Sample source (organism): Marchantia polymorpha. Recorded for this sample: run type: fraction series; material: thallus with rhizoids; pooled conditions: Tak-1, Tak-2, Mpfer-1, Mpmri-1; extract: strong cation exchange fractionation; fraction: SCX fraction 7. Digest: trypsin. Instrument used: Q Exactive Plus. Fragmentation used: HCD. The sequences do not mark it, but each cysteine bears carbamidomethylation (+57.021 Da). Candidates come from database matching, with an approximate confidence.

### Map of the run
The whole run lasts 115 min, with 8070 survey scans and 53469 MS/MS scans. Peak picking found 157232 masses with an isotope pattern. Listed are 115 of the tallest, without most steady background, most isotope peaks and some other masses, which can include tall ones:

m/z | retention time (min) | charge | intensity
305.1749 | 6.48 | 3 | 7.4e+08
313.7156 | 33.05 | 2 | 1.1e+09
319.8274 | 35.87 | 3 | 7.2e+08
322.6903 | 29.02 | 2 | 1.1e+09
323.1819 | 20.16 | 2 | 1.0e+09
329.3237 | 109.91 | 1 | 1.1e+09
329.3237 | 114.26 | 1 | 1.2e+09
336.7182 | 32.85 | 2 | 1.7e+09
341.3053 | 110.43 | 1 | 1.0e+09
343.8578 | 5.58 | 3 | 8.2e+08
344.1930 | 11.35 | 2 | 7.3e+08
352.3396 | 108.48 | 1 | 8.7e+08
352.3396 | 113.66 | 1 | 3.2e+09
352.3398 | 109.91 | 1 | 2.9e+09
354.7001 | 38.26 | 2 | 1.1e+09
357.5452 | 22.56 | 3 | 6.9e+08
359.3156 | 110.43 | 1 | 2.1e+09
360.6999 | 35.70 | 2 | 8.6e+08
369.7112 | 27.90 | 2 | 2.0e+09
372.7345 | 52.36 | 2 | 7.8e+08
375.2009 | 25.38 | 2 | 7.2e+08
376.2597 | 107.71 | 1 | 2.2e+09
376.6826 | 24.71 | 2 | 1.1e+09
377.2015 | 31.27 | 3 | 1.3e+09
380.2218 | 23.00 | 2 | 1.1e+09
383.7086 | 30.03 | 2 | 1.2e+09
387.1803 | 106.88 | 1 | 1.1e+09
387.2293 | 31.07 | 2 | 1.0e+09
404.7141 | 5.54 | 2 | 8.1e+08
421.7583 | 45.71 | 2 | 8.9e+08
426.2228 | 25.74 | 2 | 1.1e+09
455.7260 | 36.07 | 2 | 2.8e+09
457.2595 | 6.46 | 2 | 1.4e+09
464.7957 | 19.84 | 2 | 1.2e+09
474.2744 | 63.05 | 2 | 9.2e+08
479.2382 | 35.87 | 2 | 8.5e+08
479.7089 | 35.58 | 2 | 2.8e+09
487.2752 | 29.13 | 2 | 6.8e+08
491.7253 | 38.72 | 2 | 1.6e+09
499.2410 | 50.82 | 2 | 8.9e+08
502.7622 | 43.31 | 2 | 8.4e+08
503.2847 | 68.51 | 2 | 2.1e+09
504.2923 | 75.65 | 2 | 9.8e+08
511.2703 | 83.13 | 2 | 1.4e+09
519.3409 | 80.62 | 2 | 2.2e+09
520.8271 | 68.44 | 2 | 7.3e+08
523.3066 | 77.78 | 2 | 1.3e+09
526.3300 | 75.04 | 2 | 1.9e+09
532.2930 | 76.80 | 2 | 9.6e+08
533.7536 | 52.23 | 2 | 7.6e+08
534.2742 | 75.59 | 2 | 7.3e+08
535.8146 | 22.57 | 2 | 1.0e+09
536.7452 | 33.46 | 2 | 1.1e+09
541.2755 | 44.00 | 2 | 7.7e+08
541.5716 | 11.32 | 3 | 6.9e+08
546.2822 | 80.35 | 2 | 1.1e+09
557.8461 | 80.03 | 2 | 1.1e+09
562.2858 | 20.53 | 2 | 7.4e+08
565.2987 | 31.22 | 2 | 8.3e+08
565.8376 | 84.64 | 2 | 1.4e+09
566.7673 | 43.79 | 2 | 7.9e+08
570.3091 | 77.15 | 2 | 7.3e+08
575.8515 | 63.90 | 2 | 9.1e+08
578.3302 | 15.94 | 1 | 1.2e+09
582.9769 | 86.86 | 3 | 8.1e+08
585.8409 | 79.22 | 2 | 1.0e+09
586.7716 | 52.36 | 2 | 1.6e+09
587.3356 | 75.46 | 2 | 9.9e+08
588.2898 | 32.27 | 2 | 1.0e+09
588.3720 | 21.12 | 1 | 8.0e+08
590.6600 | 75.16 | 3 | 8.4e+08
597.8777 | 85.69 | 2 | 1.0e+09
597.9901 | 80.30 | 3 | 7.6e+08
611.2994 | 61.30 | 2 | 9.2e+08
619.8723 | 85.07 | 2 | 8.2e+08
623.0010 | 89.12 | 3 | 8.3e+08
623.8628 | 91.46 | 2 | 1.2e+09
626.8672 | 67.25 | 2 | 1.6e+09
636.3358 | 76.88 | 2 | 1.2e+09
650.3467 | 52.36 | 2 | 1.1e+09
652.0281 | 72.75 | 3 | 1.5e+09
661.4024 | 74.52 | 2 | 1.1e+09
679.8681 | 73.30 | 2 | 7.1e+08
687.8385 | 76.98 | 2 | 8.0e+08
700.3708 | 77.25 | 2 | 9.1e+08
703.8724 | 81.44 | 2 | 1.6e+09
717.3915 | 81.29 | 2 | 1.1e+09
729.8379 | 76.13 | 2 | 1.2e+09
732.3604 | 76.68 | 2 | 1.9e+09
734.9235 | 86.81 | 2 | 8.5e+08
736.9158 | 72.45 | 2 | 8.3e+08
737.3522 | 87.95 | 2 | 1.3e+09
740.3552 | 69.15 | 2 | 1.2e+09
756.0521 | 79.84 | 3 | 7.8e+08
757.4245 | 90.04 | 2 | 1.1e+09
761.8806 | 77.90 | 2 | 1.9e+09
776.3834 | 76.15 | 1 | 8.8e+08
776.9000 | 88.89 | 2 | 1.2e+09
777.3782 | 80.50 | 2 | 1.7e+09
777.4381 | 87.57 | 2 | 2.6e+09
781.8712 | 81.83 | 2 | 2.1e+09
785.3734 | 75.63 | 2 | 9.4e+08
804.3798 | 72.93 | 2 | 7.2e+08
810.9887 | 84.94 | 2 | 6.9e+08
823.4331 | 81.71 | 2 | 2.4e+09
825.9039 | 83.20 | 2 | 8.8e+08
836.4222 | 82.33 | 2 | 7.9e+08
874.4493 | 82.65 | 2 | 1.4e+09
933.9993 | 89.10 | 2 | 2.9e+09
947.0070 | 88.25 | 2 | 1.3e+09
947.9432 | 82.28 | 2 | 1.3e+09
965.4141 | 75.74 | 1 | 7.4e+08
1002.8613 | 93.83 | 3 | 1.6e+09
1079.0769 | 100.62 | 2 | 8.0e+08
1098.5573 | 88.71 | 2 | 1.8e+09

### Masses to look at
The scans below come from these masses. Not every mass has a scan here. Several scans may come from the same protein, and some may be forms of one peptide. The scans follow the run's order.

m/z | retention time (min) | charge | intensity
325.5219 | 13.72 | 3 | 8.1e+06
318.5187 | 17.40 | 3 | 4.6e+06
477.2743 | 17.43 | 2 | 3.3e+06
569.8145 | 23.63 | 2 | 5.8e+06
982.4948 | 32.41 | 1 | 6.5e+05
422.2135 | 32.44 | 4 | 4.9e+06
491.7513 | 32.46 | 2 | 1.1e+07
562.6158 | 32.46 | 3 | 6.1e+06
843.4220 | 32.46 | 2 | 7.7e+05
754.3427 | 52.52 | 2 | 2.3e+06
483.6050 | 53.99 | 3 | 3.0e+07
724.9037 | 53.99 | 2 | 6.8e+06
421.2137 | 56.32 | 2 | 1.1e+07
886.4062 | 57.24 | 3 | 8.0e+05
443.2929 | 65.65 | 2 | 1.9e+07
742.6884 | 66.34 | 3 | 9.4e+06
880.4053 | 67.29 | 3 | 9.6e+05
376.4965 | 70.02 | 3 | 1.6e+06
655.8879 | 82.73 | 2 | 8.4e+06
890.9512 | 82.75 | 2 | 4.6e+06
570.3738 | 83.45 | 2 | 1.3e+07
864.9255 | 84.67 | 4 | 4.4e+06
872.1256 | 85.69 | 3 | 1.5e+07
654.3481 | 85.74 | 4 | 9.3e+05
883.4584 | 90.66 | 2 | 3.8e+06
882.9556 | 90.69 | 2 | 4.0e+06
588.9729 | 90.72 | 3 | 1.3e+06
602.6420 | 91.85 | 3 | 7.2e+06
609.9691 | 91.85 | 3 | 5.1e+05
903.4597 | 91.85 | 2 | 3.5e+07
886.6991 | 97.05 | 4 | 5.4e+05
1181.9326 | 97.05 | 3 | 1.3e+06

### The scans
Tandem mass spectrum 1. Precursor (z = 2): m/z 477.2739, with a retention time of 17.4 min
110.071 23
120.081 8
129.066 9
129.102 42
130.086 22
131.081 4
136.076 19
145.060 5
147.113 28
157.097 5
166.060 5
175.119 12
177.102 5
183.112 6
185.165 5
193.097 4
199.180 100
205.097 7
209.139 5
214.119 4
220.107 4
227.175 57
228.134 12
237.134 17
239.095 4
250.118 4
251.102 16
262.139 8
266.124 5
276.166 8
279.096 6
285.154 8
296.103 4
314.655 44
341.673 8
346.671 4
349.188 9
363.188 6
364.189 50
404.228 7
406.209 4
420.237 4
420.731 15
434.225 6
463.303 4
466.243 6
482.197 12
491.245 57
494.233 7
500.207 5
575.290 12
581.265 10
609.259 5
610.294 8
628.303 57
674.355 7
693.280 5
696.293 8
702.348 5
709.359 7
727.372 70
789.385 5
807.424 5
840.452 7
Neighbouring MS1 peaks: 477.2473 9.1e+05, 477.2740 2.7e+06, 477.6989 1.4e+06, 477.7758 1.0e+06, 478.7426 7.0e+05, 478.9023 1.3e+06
Candidate peptides:
* LIVHGATDK 0.99
From: Glutathione reductase (Mp_1g25390, A0AAF6AU61)
Peaks accounted for: 110.071 H immonium, 129.066 int GA, 129.102 y1-H2O, 130.086 y1-NH3, 147.113 y1, 199.180 a2, 209.139 int VH-CO, 227.175 b2, 237.134 int VH, 262.139 y2, 266.124 int HGA, 314.655 y6++, 363.188 y3, 364.189 y7++, 420.731 y8++, 434.225 y4, 463.303 b4, 491.245 y5, 610.294 y6-H2O, 628.303 y6, 709.359 y7-H2O, 727.372 y7, 840.452 y8

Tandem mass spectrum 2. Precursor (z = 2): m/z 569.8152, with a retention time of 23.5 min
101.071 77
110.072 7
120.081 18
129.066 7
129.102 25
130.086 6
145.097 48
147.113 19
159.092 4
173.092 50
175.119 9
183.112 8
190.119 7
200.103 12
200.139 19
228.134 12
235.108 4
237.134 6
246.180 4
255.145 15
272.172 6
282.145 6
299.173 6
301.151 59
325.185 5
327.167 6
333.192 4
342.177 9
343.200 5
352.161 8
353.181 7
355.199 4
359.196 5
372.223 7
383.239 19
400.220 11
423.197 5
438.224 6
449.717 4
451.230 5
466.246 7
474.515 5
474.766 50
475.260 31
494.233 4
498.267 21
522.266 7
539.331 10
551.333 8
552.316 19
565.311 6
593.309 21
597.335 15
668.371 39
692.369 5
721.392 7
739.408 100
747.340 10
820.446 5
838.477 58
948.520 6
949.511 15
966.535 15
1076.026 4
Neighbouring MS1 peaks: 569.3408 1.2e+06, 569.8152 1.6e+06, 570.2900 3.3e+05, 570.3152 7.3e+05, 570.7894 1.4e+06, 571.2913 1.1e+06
Candidate peptides:
* TAQVAAVDHVK 0.99
From: F-actin-capping protein subunit alpha (AXG93_4689s1380, A0A176WLY1)
Peaks accounted for: 101.071 Q immonium, 110.072 H immonium, 129.102 y1-H2O, 130.086 y1-NH3, 145.097 a2, 147.113 y1, 173.092 b2, 200.103 int AQ, 200.139 int QV-CO, 228.134 int QV, 237.134 int HV, 246.180 y2, 299.173 y5++, 301.151 b3, 352.161 int VDH, 372.223 a4, 383.239 y3, 400.220 b4, 423.197 int AVDH, 438.224 b9-H2O++, 451.230 int VDHV, 474.766 y9-H2O++, 475.260 y9-NH3++, 498.267 y4, 597.335 y5, 668.371 y6, 721.392 y7-H2O, 739.408 y7, 838.477 y8, 948.520 y9-H2O, 949.511 y9-NH3, 966.535 y9

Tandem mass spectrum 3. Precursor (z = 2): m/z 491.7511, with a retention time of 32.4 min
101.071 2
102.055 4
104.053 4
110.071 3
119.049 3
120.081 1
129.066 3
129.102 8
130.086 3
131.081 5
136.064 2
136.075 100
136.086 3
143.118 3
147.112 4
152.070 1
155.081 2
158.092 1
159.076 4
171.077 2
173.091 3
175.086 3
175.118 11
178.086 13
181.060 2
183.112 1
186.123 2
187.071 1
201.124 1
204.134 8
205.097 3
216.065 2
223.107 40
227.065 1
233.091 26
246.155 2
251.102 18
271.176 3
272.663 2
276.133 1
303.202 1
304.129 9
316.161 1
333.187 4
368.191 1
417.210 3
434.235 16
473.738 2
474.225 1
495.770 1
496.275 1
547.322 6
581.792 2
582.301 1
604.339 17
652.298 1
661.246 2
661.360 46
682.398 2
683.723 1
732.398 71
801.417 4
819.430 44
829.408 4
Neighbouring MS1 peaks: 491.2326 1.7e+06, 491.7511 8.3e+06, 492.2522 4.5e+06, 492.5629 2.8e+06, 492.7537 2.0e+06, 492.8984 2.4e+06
Candidate peptides:
* YSAGGLTSAR 0.99
From: Dolichyl-diphosphooligosaccharide--protein glycosyltransferase subunit 2 (AXG93_3105s1190, A0A176WLM7)
Peaks accounted for: 101.071 int AG-CO, 129.066 int AG, 131.081 int SA-CO, 136.075 Y immonium, 158.092 y1-NH3, 159.076 int SA, 175.118 y1, 223.107 a2, 233.091 b2-H2O, 246.155 y2, 251.102 b2, 304.129 b3-H2O, 316.161 y3-NH3, 333.187 y3, 417.210 y4-NH3, 434.235 y4, 547.322 y5, 604.339 y6, 661.360 y7, 732.398 y8, 801.417 y9-H2O, 819.430 y9

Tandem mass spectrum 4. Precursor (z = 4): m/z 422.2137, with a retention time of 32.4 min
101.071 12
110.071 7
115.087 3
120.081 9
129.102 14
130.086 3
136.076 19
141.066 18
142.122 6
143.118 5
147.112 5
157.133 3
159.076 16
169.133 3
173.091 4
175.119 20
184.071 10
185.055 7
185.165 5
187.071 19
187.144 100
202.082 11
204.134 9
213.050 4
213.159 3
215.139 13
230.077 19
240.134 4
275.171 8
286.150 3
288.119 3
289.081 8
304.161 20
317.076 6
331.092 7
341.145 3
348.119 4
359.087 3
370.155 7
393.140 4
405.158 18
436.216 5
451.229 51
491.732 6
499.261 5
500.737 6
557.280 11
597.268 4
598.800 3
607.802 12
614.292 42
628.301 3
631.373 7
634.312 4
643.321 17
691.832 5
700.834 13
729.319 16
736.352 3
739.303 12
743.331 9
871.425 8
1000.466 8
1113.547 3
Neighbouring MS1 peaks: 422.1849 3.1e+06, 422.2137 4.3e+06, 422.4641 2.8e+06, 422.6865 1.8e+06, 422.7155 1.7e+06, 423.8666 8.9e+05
Candidate peptides:
* TIADATIEKDESHAGK 0.99
From: FAM50A/XAP5 C-terminal domain-containing protein (AXG93_4170s1020, A0A176VMX7)
Peaks accounted for: 110.071 H immonium, 129.102 y1-H2O, 130.086 y1-NH3, 147.112 y1, 187.144 a2, 204.134 y2, 215.139 b2, 275.171 y3, 288.119 int DAT, 436.216 y8++, 491.732 y9-H2O++, 499.261 y5, 500.737 y9++, 557.280 y10++, 598.800 y11-H2O++, 607.802 y11++, 628.301 y6, 634.312 y12-H2O++, 643.321 y12++, 691.832 y13-H2O++, 700.834 y13++, 736.352 y14++, 743.331 y7, 871.425 y8, 1000.466 y9, 1113.547 y10

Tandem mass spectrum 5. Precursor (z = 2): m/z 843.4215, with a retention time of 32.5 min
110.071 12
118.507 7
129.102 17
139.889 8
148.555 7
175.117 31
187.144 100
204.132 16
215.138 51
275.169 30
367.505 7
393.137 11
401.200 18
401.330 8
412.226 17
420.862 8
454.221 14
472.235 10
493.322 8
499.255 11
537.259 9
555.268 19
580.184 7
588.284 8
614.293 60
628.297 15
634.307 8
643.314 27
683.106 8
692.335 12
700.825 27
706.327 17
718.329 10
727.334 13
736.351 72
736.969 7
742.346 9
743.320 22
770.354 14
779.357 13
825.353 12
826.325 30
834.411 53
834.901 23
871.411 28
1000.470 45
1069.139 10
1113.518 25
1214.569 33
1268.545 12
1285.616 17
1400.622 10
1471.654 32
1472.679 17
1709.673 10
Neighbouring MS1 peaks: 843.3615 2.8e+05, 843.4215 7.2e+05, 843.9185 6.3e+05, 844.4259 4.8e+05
Same neutral mass as scan 4, at another charge and at about the same time. Shared peaks include scan 4's y5, y6, y7, y8, y9, y12++, y13++ and y14++.
Candidate peptides:
* TIADATIEKDESHAGK 0.99
From: FAM50A/XAP5 C-terminal domain-containing protein (AXG93_4170s1020, A0A176VMX7)
Peaks accounted for: 110.071 H immonium, 129.102 y1-H2O, 187.144 a2, 204.132 y2, 215.138 b2, 275.169 y3, 401.200 b4, 412.226 y4, 454.221 b5-H2O, 472.235 b5, 499.255 y5, 555.268 b6-H2O, 628.297 y6, 634.307 y12-H2O++, 643.314 y12++, 700.825 y13++, 706.327 b13++, 727.334 y14-H2O++, 736.351 y14++, 743.320 y7, 770.354 b15++, 834.411 p-H2O++, 834.901 p-NH3++, 871.411 y8, 1000.470 y9, 1113.518 y10, 1214.569 y11, 1285.616 y12, 1400.622 y13

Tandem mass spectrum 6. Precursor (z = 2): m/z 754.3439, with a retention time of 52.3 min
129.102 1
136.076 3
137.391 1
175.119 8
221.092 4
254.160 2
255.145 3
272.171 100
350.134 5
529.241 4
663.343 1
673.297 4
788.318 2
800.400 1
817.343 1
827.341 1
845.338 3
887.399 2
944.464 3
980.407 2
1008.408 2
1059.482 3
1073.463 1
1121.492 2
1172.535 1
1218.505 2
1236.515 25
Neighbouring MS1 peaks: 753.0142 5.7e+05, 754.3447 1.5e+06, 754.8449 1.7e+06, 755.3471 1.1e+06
Candidate peptides:
* YGEVDGSHYLDPR 0.99
From: F-actin-capping protein subunit alpha (AXG93_4689s1380, A0A176WLY1)
Peaks accounted for: 136.076 Y immonium, 175.119 y1, 221.092 b2, 254.160 y2-H2O, 255.145 y2-NH3, 272.171 y2, 350.134 b3, 529.241 int HYLD, 663.343 y5, 800.400 y6, 817.343 a8, 827.341 b8-H2O, 845.338 b8, 944.464 y8, 980.407 a9, 1008.408 b9, 1059.482 y9, 1121.492 b10, 1218.505 b11-H2O, 1236.515 b11

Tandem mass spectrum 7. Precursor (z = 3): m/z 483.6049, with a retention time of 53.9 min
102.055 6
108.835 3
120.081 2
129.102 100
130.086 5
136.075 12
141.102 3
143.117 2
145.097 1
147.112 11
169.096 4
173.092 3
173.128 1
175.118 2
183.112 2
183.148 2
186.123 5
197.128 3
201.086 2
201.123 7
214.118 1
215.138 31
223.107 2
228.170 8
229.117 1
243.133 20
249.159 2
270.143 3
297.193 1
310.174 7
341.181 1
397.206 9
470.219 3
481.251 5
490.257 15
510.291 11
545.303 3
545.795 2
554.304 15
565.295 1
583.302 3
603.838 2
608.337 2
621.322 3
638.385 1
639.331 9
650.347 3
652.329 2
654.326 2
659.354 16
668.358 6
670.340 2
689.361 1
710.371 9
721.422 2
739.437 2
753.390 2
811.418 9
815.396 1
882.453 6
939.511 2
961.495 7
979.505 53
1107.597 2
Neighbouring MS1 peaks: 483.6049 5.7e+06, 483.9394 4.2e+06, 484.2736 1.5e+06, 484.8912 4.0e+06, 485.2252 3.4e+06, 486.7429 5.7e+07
Candidate peptides:
* IEVKPATAELSYK 0.99
From: Dolichyl-diphosphooligosaccharide--protein glycosyltransferase subunit 2 (AXG93_3105s1190, A0A176WLM7)
Peaks accounted for: 102.055 E immonium, 129.102 y1-H2O, 130.086 y1-NH3, 136.075 Y immonium, 141.102 int PA-CO, 145.097 int AT-CO, 147.112 y1, 169.096 int PA, 173.092 int AT, 173.128 int LS-CO, 183.112 int LS-H2O, 201.086 int AE, 201.123 int LS, 215.138 a2, 228.170 int VK, 229.117 int EV, 243.133 b2, 270.143 int PAT, 297.193 int KPA, 310.174 y2, 341.181 int PATA, 397.206 y3, 470.219 int PATAE, 481.251 y9-H2O++, 490.257 y9++, 510.291 y4, 545.303 y10-H2O++, 545.795 y10-NH3++, 554.304 y10++, 603.838 y11++, 621.322 y5-H2O, 638.385 b6, 639.331 y5, 659.354 y12-H2O++, 668.358 y12++, 710.371 y6, 721.422 b7-H2O, 739.437 b7, 811.418 y7, 882.453 y8, 939.511 b9, 961.495 y9-H2O, 979.505 y9, 1107.597 y10

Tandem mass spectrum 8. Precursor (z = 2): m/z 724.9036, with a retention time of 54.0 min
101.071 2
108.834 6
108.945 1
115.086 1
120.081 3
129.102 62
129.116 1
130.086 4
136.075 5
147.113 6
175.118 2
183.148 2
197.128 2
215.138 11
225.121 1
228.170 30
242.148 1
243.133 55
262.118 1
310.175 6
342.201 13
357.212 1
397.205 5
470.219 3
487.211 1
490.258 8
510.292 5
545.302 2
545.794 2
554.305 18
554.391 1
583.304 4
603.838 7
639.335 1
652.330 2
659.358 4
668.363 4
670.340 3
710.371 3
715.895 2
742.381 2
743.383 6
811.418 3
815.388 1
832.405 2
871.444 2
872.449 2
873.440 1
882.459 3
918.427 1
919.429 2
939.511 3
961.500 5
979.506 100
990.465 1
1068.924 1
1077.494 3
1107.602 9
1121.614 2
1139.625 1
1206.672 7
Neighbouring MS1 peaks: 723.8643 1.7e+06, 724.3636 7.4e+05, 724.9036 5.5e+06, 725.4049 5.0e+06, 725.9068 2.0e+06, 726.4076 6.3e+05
Same neutral mass as scan 7, in a different charge state and at about the same time. The peaks in common include that scan's y7, y8, y9, y9++, y10, y10++, y11++ and y12++.
Candidate peptides:
* IEVKPATAELSYK 0.99
From: Dolichyl-diphosphooligosaccharide--protein glycosyltransferase subunit 2 (AXG93_3105s1190, A0A176WLM7)
Peaks accounted for: 129.102 y1-H2O, 130.086 y1-NH3, 136.075 Y immonium, 147.113 y1, 215.138 a2, 225.121 b2-H2O, 228.170 int VK, 243.133 b2, 310.175 y2, 342.201 b3, 357.212 int EVK, 397.205 y3, 490.258 y9++, 510.292 y4, 545.302 y10-H2O++, 545.794 y10-NH3++, 554.305 y10++, 583.304 int PATAEL, 603.838 y11++, 639.335 y5, 659.358 y12-H2O++, 668.363 y12++, 710.371 y6, 715.895 p-H2O++, 811.418 y7, 882.459 y8, 939.511 b9, 961.500 y9-H2O, 979.506 y9, 1107.602 y10, 1121.614 b11-H2O, 1139.625 b11, 1206.672 y11

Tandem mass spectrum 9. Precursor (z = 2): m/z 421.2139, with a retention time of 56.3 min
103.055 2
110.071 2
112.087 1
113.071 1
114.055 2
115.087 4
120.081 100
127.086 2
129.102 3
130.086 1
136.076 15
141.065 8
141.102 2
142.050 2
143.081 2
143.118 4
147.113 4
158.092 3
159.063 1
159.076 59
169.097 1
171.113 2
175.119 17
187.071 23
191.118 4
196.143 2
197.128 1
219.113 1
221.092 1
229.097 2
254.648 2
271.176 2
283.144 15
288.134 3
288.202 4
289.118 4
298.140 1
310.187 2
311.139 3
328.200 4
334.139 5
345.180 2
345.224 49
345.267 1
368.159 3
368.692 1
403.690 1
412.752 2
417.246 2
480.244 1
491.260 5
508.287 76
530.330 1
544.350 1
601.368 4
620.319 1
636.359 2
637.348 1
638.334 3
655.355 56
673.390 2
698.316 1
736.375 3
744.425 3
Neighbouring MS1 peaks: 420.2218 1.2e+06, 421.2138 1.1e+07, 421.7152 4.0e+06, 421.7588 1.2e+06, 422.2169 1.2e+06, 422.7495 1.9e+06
Candidate peptides:
* DAFYGIR 0.99
From: Dolichyl-diphosphooligosaccharide--protein glycosyltransferase subunit 2 (AXG93_3105s1190, A0A176WLM7)
Peaks accounted for: 112.087 R-NH3 immonium, 120.081 F immonium, 136.076 Y immonium, 143.118 int GI-CO, 158.092 y1-NH3, 159.076 a2, 171.113 int GI, 175.119 y1, 187.071 b2, 191.118 int AF-CO, 219.113 int AF, 221.092 int YG, 254.648 y4++, 271.176 y2-NH3, 283.144 int FY-CO, 288.202 y2, 311.139 int FY, 328.200 y3-NH3, 334.139 b3, 345.224 y3, 368.159 int FYG, 491.260 y4-NH3, 508.287 y4, 638.334 y5-NH3, 655.355 y5

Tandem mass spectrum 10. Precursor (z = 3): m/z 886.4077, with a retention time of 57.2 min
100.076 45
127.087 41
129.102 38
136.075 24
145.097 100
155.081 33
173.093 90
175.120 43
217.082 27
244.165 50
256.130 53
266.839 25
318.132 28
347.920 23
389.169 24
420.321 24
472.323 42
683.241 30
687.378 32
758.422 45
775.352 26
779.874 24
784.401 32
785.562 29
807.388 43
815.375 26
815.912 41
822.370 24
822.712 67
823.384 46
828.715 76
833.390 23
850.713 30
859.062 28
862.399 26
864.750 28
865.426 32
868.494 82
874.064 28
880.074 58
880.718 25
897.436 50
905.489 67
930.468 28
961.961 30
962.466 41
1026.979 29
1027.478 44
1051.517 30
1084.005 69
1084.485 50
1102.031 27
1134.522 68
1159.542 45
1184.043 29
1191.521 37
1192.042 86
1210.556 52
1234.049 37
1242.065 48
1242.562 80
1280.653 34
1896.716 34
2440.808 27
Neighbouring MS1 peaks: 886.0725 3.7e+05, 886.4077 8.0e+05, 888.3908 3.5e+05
Candidate peptides:
* ATTDTN[+0.9840]EEYHVDQVM[+15.9949]FATGREPK with an M+1 precursor 0.80
* ATTDTNEEYHVDQVM[+15.9949]FATGREPK with an M+2 precursor 0.10
The extra dalton could be deamidation or an isotope peak.
From: Glutathione reductase (Mp_1g25390, A0AAF6AU61)
Peaks accounted for (best match): 129.102 y1-H2O, 136.075 Y immonium, 145.097 a2, 155.081 b2-H2O, 173.093 b2, 217.082 int TD, 244.165 y2, 256.130 b3-H2O, 318.132 int TTD, 389.169 b4, 687.378 y6, 758.422 y7, 807.388 y14-NH3++, 815.912 y14++, 828.715 y21+++, 880.074 p-H2O+++, 897.436 y15++, 905.489 y8, 961.961 y16++, 962.466 y16++ iso1, 1084.005 y18++, 1134.522 y19++, 1192.042 y20++, 1210.556 y21-CH4SO++, 1234.049 y21-NH3++, 1242.562 y21++

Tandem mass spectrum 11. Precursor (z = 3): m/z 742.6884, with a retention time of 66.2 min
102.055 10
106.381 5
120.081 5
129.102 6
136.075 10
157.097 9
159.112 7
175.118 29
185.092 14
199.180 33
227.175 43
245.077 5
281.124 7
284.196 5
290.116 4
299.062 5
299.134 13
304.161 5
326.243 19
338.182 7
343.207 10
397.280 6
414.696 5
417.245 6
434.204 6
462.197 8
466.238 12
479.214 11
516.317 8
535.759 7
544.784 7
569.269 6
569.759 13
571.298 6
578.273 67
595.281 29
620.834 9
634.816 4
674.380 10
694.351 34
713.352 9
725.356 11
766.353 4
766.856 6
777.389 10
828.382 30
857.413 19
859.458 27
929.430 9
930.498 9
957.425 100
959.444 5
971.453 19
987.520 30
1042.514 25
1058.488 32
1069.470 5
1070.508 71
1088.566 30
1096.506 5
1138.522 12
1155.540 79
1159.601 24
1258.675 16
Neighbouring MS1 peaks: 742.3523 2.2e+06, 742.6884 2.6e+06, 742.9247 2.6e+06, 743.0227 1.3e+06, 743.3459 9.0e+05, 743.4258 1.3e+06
Candidate peptides:
* SVRPASDDELPSNYVEQYR with an M+1 precursor 0.99
From: F-actin-capping protein subunit alpha (AXG93_4689s1380, A0A176WLY1)
Peaks accounted for: 102.055 E immonium, 136.075 Y immonium, 157.097 int PS-CO, 159.112 a2, 175.118 y1, 185.092 int PS, 245.077 int DE, 281.124 int PSN-H2O, 299.134 int PSN, 338.182 y2, 343.207 b3, 414.696 b8++, 462.197 int PSNY, 466.238 y3, 479.214 b9++, 535.759 b10++, 569.269 y9-H2O++, 569.759 y9-NH3++, 578.273 y9++, 595.281 y4, 634.816 y10++, 694.351 y5, 713.352 b7, 766.353 b14++, 766.856 b14++ iso1, 828.382 b8, 857.413 y6, 929.430 a9, 957.425 b9, 971.453 y7, 1042.514 a10, 1058.488 y8, 1070.508 b10, 1138.522 y9-NH3, 1155.540 y9

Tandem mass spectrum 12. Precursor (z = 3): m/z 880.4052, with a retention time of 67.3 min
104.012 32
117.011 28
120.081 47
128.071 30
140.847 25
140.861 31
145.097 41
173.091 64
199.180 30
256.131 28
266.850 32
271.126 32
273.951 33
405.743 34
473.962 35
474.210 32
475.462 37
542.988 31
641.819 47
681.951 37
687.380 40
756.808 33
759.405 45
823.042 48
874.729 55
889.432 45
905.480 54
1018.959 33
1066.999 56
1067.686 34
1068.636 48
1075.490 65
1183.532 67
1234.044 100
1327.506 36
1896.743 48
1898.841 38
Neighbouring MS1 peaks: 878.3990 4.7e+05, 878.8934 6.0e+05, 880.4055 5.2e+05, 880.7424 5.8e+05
Candidate peptides:
* ATTDTNEEYHVDQVMFATGREPK 0.90
From: Glutathione reductase (Mp_1g25390, A0AAF6AU61)
Peaks accounted for: 120.081 F immonium, 145.097 a2, 173.091 b2, 256.131 b3-H2O, 687.380 y6, 823.042 y21+++, 874.729 p-NH3+++, 889.432 y15++, 905.480 y8, 1075.490 y18++, 1183.532 y20++, 1234.044 y21++

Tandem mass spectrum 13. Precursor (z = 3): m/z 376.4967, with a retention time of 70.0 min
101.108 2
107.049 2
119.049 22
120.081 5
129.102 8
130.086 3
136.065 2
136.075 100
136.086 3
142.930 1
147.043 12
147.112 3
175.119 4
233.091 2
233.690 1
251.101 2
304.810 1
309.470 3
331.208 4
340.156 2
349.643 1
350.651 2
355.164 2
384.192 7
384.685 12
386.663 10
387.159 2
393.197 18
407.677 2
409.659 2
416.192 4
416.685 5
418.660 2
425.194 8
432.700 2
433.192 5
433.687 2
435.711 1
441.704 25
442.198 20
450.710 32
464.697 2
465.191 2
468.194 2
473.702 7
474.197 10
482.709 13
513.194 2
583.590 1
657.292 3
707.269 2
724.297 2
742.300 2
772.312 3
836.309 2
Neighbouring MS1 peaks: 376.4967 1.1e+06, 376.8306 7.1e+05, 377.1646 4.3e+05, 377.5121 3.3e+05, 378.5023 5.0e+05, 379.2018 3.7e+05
Candidate peptides: unassigned

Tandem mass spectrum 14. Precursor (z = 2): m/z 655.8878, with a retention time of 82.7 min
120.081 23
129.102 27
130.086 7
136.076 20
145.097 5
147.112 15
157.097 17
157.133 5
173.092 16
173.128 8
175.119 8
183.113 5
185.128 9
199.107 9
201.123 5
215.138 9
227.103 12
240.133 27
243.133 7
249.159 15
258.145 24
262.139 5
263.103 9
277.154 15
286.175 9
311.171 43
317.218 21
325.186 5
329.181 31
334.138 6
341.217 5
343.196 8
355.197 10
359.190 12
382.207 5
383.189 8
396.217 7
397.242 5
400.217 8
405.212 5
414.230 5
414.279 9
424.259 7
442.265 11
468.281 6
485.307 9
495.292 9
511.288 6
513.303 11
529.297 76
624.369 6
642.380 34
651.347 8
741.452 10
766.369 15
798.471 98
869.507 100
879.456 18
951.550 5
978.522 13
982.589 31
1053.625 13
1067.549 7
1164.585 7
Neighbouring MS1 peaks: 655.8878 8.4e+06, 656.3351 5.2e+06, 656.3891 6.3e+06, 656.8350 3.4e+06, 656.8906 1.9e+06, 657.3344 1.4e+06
Candidate peptides:
* GVTALAGVLPDGIK 0.99
From: Dolichyl-diphosphooligosaccharide--protein glycosyltransferase subunit 2 (AXG93_3105s1190, A0A176WLM7)
Peaks accounted for: 129.102 a2, 130.086 y1-NH3, 145.097 int TA-CO, 147.112 y1, 157.097 b2, 157.133 int AL-CO, 173.092 int TA, 173.128 int VT-CO, 183.113 int VT-H2O, 185.128 int AL, 201.123 int VT, 240.133 b3-H2O, 258.145 b3, 286.175 int TAL, 311.171 b4-H2O, 317.218 y3, 329.181 b4, 341.217 int LAGV, 383.189 int LPDG, 414.230 y4-H2O, 424.259 b5-H2O, 442.265 b5, 485.307 a6, 495.292 b6-H2O, 511.288 y5-H2O, 513.303 b6, 529.297 y5, 624.369 y6-H2O, 642.380 y6, 741.452 y7, 798.471 y8, 869.507 y9, 982.589 y10, 1053.625 y11

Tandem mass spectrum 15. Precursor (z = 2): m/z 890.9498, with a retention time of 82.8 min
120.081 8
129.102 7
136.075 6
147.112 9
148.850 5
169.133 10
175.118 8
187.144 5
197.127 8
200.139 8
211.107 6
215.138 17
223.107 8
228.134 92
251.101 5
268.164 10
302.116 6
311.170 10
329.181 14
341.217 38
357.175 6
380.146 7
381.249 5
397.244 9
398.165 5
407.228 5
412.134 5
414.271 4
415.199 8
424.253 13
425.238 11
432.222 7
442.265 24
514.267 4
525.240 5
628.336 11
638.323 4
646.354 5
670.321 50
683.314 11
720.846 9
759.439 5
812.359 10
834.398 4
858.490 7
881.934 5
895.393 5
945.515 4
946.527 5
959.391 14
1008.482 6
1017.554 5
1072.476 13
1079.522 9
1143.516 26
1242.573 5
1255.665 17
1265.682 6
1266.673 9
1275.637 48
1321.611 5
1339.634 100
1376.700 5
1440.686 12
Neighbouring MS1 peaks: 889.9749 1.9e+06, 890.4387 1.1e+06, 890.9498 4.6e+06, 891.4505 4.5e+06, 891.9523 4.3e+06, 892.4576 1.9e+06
Candidate peptides:
* INLTPVALM[+15.9949]EGTCFAK 0.99
From: Glutathione reductase (Mp_1g25390, A0AAF6AU61)
Peaks accounted for: 120.081 F immonium, 129.102 y1-H2O, 147.112 y1, 169.133 int PV-CO, 187.144 int LT-CO, 197.127 int PV, 200.139 a2, 211.107 b2-NH3, 215.138 int LT, 228.134 b2, 268.164 int PVA, 311.170 int NLT-H2O, 329.181 int NLT, 341.217 b3, 381.249 int PVAL, 414.271 a4, 424.253 b4-H2O, 425.238 b4-NH3, 442.265 b4, 525.240 y4, 638.323 y12-CH4SO++, 670.321 y12++, 683.314 y6, 720.846 y13++, 812.359 y7, 834.398 y15++, 881.934 p-H2O++, 895.393 y8-CH4SO, 959.391 y8, 1008.482 y9-CH4SO, 1072.476 y9, 1079.522 y10-CH4SO, 1143.516 y10, 1242.573 y11, 1275.637 y12-CH4SO, 1321.611 y12-H2O, 1339.634 y12, 1440.686 y13

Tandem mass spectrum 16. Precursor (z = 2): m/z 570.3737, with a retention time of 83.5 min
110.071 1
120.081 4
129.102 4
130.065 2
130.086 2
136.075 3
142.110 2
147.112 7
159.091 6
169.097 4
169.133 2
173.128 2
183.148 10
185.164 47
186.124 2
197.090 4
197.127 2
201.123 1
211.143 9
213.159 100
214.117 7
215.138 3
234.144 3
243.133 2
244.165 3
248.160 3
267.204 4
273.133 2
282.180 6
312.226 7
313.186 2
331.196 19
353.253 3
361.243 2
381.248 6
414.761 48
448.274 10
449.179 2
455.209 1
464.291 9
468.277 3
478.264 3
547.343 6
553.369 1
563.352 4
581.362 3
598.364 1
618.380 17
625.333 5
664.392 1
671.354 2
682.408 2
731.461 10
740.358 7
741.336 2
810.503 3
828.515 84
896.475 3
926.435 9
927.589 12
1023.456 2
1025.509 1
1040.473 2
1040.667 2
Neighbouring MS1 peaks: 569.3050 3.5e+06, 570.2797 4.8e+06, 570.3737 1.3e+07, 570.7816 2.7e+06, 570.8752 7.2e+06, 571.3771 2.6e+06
Candidate peptides:
* VLVPLAVSLTK 0.99
From: Dolichyl-diphosphooligosaccharide--protein glycosyltransferase subunit 2 (AXG93_3105s1190, A0A176WLM7)
Peaks accounted for: 129.102 y1-H2O, 130.086 y1-NH3, 147.112 y1, 169.133 int VP-CO, 173.128 int SL-CO, 183.148 int PL-CO, 185.164 a2, 197.127 int VP, 201.123 int SL, 211.143 int PL, 213.159 b2, 215.138 int LT, 248.160 y2, 282.180 int PLA, 312.226 b3, 361.243 y3, 381.248 int VPLA, 414.761 y8++, 448.274 y4, 464.291 y9++, 468.277 int PLAVS, 547.343 y5, 581.362 int PLAVSL, 618.380 y6, 731.461 y7, 810.503 y8-H2O, 828.515 y8, 927.589 y9, 1040.667 y10
Likely co-fragmented peptide: VNWDFFPSK/2 at m/z 570.28, with 214.117 b2, 234.144 y2, 331.196 y3, 478.264 y4, 625.333 y5, 740.358 y6, 926.435 y7, 1040.473 y8

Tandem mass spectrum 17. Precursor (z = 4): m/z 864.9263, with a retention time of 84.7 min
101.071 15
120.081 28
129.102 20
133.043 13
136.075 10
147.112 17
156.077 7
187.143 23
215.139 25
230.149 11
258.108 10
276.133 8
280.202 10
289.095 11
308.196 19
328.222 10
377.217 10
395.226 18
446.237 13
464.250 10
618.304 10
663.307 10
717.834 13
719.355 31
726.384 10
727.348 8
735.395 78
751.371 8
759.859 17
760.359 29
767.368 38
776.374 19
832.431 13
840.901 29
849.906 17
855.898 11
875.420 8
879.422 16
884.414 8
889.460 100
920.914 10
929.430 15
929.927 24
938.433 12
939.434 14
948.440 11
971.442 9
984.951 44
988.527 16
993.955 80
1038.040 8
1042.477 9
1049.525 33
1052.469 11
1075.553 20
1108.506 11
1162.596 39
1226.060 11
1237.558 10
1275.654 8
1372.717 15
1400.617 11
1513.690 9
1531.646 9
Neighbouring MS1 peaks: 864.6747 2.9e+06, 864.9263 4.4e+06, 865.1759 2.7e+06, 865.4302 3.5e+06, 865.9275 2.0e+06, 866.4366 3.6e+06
Candidate peptides:
* EPTKPDYENVAHAVFCQPPLSSVGLTEDQVK with an M+1 precursor 0.99
From: Glutathione reductase (Mp_1g25390, A0AAF6AU61)
Peaks accounted for: 101.071 Q immonium, 120.081 F immonium, 129.102 y1-H2O, 133.043 C(cam) immonium, 136.075 Y immonium, 147.112 y1, 187.143 int LT-CO, 215.139 int LT, 230.149 int TK, 289.095 int CQ, 308.196 int PPL, 395.226 int PPLS, 618.304 y5, 717.834 b13-H2O++, 719.355 y6, 726.384 y14-H2O++, 735.395 y14++, 767.368 b14-H2O++, 776.374 b14++, 832.431 y7, 840.901 b15-H2O++, 849.906 b15++, 875.420 b24+++, 889.460 y8, 920.914 b16-H2O++, 929.927 b16++, 984.951 b17-H2O++, 988.527 y9, 993.955 b17++, 1038.040 y19++, 1042.477 b18++, 1075.553 y10, 1162.596 y11, 1226.060 b22-NH3++, 1275.654 y12, 1372.717 y13

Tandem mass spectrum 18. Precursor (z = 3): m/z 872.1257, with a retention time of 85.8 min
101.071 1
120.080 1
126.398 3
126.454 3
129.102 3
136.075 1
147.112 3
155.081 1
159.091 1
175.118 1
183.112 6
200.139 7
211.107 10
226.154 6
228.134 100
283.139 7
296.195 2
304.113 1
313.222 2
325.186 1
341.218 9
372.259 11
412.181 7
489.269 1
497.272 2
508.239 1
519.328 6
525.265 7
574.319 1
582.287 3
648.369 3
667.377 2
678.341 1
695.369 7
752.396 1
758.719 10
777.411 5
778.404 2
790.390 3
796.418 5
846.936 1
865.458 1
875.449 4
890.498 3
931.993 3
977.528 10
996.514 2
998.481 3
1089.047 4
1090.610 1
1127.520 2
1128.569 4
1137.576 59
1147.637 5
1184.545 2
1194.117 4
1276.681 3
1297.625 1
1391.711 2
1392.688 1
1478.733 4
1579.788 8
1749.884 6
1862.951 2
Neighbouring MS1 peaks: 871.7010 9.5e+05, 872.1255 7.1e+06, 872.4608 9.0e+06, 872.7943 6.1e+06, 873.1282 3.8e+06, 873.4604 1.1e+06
Candidate peptides:
* LNIPGQELGITSDEGLSLEEFPKK 0.99
From: Glutathione reductase (Mp_1g25390, A0AAF6AU61)
Peaks accounted for: 101.071 Q immonium, 120.080 F immonium, 129.102 y1-H2O, 147.112 y1, 155.081 int PG, 200.139 a2, 211.107 b2-NH3, 226.154 int PK, 228.134 b2, 283.139 int PGQ, 304.113 int TSD, 313.222 a3, 325.186 int NIP, 341.218 b3, 372.259 y3, 412.181 int PGQE, 489.269 y8++, 519.328 y4, 525.265 int PGQEL, 574.319 y10++, 582.287 int PGQELG, 648.369 y5, 752.396 b7, 758.719 y21+++, 777.411 y6, 790.390 y14++, 796.418 y22+++, 846.936 y15++, 875.449 y16++, 890.498 y7, 931.993 y17++, 977.528 y8, 996.514 y18++, 1089.047 y20++, 1090.610 y9, 1128.569 y21-H2O++, 1137.576 y21++, 1147.637 y10, 1194.117 y22++, 1276.681 y11, 1391.711 y12, 1478.733 y13, 1579.788 y14, 1749.884 y16, 1862.951 y17

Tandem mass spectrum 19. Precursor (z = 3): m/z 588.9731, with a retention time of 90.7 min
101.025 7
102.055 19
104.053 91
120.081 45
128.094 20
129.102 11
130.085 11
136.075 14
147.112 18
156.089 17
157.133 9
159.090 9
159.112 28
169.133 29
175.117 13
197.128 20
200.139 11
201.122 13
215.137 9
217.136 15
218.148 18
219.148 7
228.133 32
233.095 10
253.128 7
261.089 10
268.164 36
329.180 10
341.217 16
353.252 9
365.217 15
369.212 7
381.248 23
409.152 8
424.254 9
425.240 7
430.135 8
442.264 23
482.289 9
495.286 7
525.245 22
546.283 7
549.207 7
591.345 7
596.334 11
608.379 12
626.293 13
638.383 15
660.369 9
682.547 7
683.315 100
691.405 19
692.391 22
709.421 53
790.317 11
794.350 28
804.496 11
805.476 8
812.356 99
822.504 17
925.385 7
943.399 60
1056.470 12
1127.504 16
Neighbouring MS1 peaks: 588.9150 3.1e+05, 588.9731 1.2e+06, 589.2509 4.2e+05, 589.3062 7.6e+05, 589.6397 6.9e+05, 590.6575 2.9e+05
Compared with scan 15, the neutral mass is about 15.99 Da lighter. Recurring here: scan 15's b2, b3, b4, y1, y4, y6 and y7. Shifted by that mass: scan 15's y8 to 943.399, y9 to 1056.470.
Candidate peptides:
* INLTPVALMEGTCFAK 0.99
From: Glutathione reductase (Mp_1g25390, A0AAF6AU61)
Peaks accounted for: 102.055 E immonium, 104.053 M immonium, 120.081 F immonium, 129.102 y1-H2O, 130.085 y1-NH3, 147.112 y1, 169.133 int PV-CO, 197.128 int PV, 200.139 a2, 201.122 y2-NH3, 215.137 int LT, 218.148 y2, 228.133 b2, 233.095 int ME-CO, 261.089 int ME, 268.164 int PVA, 329.180 int NLT, 341.217 b3, 365.217 y3, 369.212 int TPVA, 381.248 int PVAL, 409.152 int TCF, 424.254 b4-H2O, 425.240 b4-NH3, 442.264 b4, 525.245 y4, 626.293 y5, 638.383 b6, 683.315 y6, 691.405 b7-H2O, 692.391 b7-NH3, 709.421 b7, 794.350 y7-H2O, 804.496 b8-H2O, 805.476 b8-NH3, 812.356 y7, 822.504 b8, 925.385 y8-H2O, 943.399 y8, 1056.470 y9

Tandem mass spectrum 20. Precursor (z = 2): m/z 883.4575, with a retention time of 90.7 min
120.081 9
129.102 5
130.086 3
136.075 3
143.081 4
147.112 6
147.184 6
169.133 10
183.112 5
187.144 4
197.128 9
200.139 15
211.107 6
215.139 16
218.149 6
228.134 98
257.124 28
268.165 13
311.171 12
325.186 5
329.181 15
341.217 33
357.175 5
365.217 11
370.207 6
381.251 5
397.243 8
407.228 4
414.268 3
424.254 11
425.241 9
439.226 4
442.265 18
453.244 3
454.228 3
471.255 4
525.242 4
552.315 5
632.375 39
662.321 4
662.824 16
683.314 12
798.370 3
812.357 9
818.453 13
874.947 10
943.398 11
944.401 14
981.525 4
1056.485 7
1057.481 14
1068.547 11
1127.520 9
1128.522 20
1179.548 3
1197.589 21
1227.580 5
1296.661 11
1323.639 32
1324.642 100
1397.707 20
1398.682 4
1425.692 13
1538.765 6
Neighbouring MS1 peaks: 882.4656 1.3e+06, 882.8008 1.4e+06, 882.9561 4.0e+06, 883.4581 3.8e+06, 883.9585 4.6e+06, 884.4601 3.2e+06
Candidate peptides:
* INLTPVALMEGTCFAK with an M+1 precursor 0.99
From: Glutathione reductase (Mp_1g25390, A0AAF6AU61)
Peaks accounted for: 120.081 F immonium, 129.102 y1-H2O, 130.086 y1-NH3, 147.112 y1, 200.139 a2, 211.107 b2-NH3, 218.149 y2, 228.134 b2, 268.165 int PVA, 311.171 int NLT-H2O, 329.181 int NLT, 341.217 b3, 365.217 y3, 381.251 int PVAL, 414.268 a4, 424.254 b4-H2O, 425.241 b4-NH3, 442.265 b4, 525.242 y4, 662.321 y12++, 662.824 y12++ iso1, 683.314 y6, 812.357 y7, 943.398 y8, 944.401 y8 iso1, 1056.485 y9, 1057.481 y9 iso1, 1127.520 y10, 1128.522 y10 iso1, 1323.639 y12, 1324.642 y12 iso1

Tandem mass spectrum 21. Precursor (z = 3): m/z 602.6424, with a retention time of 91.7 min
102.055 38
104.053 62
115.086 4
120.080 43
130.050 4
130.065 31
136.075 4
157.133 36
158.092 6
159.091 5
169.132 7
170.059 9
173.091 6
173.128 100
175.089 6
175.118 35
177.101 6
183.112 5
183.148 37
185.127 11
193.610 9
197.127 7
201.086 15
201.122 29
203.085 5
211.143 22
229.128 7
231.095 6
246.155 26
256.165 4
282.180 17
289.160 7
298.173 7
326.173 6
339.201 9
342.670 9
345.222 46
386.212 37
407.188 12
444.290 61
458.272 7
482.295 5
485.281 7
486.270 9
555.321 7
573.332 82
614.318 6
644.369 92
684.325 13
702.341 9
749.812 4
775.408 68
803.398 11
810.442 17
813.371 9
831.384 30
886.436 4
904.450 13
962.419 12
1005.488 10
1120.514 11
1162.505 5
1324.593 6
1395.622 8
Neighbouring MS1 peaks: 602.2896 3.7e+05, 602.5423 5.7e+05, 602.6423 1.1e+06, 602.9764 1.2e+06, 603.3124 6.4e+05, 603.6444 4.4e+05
Candidate peptides:
* SLPLAGFDTEMAEVVAR 0.99
From: Glutathione reductase (Mp_1g25390, A0AAF6AU61)
Peaks accounted for: 102.055 E immonium, 104.053 M immonium, 120.080 F immonium, 157.133 int LA-CO, 158.092 y1-NH3, 173.091 int AE-CO, 173.128 a2, 175.089 int MA-CO, 175.118 y1, 183.112 b2-H2O, 183.148 int LP-CO, 185.127 int LA, 201.086 int AE, 201.122 b2, 203.085 int MA, 211.143 int LP, 229.128 y2-NH3, 231.095 int TE, 246.155 y2, 282.180 int PLA, 298.173 b3, 339.201 int PLAG, 345.222 y3, 444.290 y4, 482.295 b5, 486.270 int PLAGF, 555.321 y5-H2O, 573.332 y5, 644.369 y6, 775.408 y7, 803.398 y15++, 886.436 y8-H2O, 904.450 y8, 1005.488 y9, 1120.514 y10

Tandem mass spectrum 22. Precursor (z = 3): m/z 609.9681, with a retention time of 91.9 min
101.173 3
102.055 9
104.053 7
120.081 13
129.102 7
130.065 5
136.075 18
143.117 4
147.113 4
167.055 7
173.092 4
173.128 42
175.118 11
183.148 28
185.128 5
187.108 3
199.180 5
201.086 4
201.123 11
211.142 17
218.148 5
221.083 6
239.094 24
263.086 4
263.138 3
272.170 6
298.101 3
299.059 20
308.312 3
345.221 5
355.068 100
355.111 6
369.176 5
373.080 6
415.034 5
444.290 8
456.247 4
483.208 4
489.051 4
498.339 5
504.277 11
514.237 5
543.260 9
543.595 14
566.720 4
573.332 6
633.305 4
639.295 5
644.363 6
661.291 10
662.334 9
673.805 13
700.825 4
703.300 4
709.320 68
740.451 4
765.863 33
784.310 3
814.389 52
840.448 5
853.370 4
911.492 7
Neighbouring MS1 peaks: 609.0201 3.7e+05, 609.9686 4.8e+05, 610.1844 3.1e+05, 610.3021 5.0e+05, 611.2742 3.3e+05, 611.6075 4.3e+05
Relative to scan 21, the neutral mass is about 21.98 Da heavier. The peaks in common include that scan's b2, y1, y3, y4, y5 and y6. Moved by the same mass, divided by the ion's charge: scan 21's y15++ to 814.389.
Candidate peptides:
* SLPLAGFDTEMAEVVAR with a sodium ion in place of a proton (+21.982 Da) (unlocalised) 0.90
From: Glutathione reductase (Mp_1g25390, A0AAF6AU61)
Peaks accounted for: 102.055 E immonium, 104.053 M immonium, 120.081 F immonium, 173.128 a2, 175.118 y1, 201.123 b2, 345.221 y3, 444.290 y4, 543.260 y15+++, 543.595 y15+++ iso1, 573.332 y5, 644.363 y6, 673.805 y12++, 709.320 y13++, 765.863 y14++, 814.389 y15++

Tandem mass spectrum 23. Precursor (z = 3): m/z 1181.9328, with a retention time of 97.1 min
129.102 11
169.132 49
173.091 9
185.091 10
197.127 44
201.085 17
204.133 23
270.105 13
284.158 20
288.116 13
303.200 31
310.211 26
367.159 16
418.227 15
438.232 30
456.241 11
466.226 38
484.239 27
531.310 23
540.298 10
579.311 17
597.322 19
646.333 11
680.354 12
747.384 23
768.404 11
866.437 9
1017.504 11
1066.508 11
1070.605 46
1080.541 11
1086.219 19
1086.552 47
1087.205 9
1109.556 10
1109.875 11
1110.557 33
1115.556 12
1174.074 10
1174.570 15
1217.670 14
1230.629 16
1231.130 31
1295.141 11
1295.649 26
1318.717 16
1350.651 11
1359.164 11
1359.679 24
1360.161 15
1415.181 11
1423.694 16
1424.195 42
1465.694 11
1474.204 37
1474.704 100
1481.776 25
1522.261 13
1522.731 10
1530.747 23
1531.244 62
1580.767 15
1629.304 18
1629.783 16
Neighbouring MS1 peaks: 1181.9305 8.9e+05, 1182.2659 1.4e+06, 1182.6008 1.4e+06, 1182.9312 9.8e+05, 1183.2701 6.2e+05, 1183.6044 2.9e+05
Candidate peptides:
* EASPVLTEQELQSVEGDHIYTFPLLTDLDVGK 0.99
From: Dolichyl-diphosphooligosaccharide--protein glycosyltransferase subunit 2 (AXG93_3105s1190, A0A176WLM7)
Peaks accounted for: 129.102 y1-H2O, 169.132 int PV-CO, 173.091 a2, 185.091 int SP, 197.127 int PV, 201.085 b2, 204.133 y2, 270.105 b3-H2O, 284.158 int SPV, 288.116 b3, 303.200 y3, 310.211 int PVL, 367.159 b4-H2O, 418.227 y4, 456.241 a5, 466.226 b5-H2O, 484.239 b5, 531.310 y5, 540.298 int PVLTE, 579.311 b6-H2O, 597.322 b6, 646.333 y6, 680.354 b7-H2O, 747.384 y7, 1066.508 b10-H2O, 1070.605 y10, 1086.219 y29+++, 1086.552 y29+++ iso1, 1174.074 y21++, 1174.570 y21++ iso1, 1217.670 y11, 1230.629 y22++, 1231.130 y22++ iso1, 1295.141 y23++, 1295.649 y23++ iso1, 1318.717 y12, 1350.651 y24-NH3++, 1359.164 y24++, 1415.181 y25-NH3++, 1423.694 y25++, 1424.195 y25++ iso1, 1465.694 y26-NH3++, 1474.204 y26++, 1474.704 y26++ iso1, 1481.776 y13, 1522.261 y27-NH3++, 1530.747 y27++, 1531.244 y27++ iso1

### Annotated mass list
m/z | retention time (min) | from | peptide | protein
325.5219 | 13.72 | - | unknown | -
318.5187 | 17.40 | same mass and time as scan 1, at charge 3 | LIVHGATDK | Glutathione reductase (A0AAF6AU61)
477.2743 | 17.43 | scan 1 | LIVHGATDK | Glutathione reductase (A0AAF6AU61)
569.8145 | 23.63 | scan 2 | TAQVAAVDHVK | F-actin-capping protein subunit alpha (A0A176WLY1)
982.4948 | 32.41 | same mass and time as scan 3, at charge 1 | YSAGGLTSAR | Dolichyl-diphosphooligosaccharide--protein glycosyltransferase subunit 2 (A0A176WLM7)
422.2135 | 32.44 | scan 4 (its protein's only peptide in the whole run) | TIADATIEKDESHAGK | FAM50A/XAP5 C-terminal domain-containing protein (A0A176VMX7) (rests on one peptide)
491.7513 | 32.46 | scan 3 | YSAGGLTSAR | Dolichyl-diphosphooligosaccharide--protein glycosyltransferase subunit 2 (A0A176WLM7)
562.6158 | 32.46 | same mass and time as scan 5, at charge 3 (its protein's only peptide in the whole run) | TIADATIEKDESHAGK | FAM50A/XAP5 C-terminal domain-containing protein (A0A176VMX7) (rests on one peptide)
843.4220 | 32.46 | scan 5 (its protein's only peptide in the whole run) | TIADATIEKDESHAGK | FAM50A/XAP5 C-terminal domain-containing protein (A0A176VMX7) (rests on one peptide)
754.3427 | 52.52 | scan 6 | YGEVDGSHYLDPR | F-actin-capping protein subunit alpha (A0A176WLY1)
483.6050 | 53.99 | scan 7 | IEVKPATAELSYK | Dolichyl-diphosphooligosaccharide--protein glycosyltransferase subunit 2 (A0A176WLM7)
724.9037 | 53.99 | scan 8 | IEVKPATAELSYK | Dolichyl-diphosphooligosaccharide--protein glycosyltransferase subunit 2 (A0A176WLM7)
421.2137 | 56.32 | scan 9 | DAFYGIR | Dolichyl-diphosphooligosaccharide--protein glycosyltransferase subunit 2 (A0A176WLM7)
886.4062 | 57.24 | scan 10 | ATTDTN[+0.9840]EEYHVDQVM[+15.9949]FATGREPK with an M+1 precursor (uncertain) | Glutathione reductase (A0AAF6AU61)
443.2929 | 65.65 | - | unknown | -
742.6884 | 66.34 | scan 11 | SVRPASDDELPSNYVEQYR with an M+1 precursor | F-actin-capping protein subunit alpha (A0A176WLY1)
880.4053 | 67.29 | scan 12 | ATTDTNEEYHVDQVMFATGREPK | Glutathione reductase (A0AAF6AU61)
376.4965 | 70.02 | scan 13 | unknown | -
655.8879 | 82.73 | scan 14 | GVTALAGVLPDGIK | Dolichyl-diphosphooligosaccharide--protein glycosyltransferase subunit 2 (A0A176WLM7)
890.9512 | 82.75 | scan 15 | INLTPVALM[+15.9949]EGTCFAK | Glutathione reductase (A0AAF6AU61)
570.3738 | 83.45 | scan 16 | VLVPLAVSLTK | Dolichyl-diphosphooligosaccharide--protein glycosyltransferase subunit 2 (A0A176WLM7)
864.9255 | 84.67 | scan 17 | EPTKPDYENVAHAVFCQPPLSSVGLTEDQVK with an M+1 precursor | Glutathione reductase (A0AAF6AU61)
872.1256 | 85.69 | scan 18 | LNIPGQELGITSDEGLSLEEFPKK | Glutathione reductase (A0AAF6AU61)
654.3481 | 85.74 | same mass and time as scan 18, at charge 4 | LNIPGQELGITSDEGLSLEEFPKK | Glutathione reductase (A0AAF6AU61)
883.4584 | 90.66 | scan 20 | INLTPVALMEGTCFAK with an M+1 precursor | Glutathione reductase (A0AAF6AU61)
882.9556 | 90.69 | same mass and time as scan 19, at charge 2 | INLTPVALMEGTCFAK | Glutathione reductase (A0AAF6AU61)
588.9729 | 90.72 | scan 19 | INLTPVALMEGTCFAK | Glutathione reductase (A0AAF6AU61)
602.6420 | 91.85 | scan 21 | SLPLAGFDTEMAEVVAR | Glutathione reductase (A0AAF6AU61)
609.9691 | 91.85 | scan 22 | SLPLAGFDTEMAEVVAR with a sodium ion in place of a proton (+21.982 Da); the site is not settled | Glutathione reductase (A0AAF6AU61)
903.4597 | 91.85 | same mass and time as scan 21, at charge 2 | SLPLAGFDTEMAEVVAR | Glutathione reductase (A0AAF6AU61)
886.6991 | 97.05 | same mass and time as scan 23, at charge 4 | EASPVLTEQELQSVEGDHIYTFPLLTDLDVGK | Dolichyl-diphosphooligosaccharide--protein glycosyltransferase subunit 2 (A0A176WLM7)
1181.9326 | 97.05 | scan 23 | EASPVLTEQELQSVEGDHIYTFPLLTDLDVGK | Dolichyl-diphosphooligosaccharide--protein glycosyltransferase subunit 2 (A0A176WLM7)

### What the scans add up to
- Scans 1, 10, 12, 15, 17, 18, 19, 20, 21 and 22: 6 peptides of Glutathione reductase (Mp_1g25390, A0AAF6AU61). These scans cover residues 174-197, 228-244, 271-293, 335-350, 356-386 and 421-429 of its 509 residues.
- Scans 2, 6 and 11: 3 peptides of F-actin-capping protein subunit alpha (AXG93_4689s1380, A0A176WLY1). These scans cover residues 120-143 and 148-166 of its 355 residues.
- Scans 3, 7, 8, 9, 14, 16 and 23: 6 peptides of Dolichyl-diphosphooligosaccharide--protein glycosyltransferase subunit 2 (AXG93_3105s1190, A0A176WLM7). These scans cover residues 92-98, 260-273, 313-323, 362-393 and 398-420 of its 695 residues.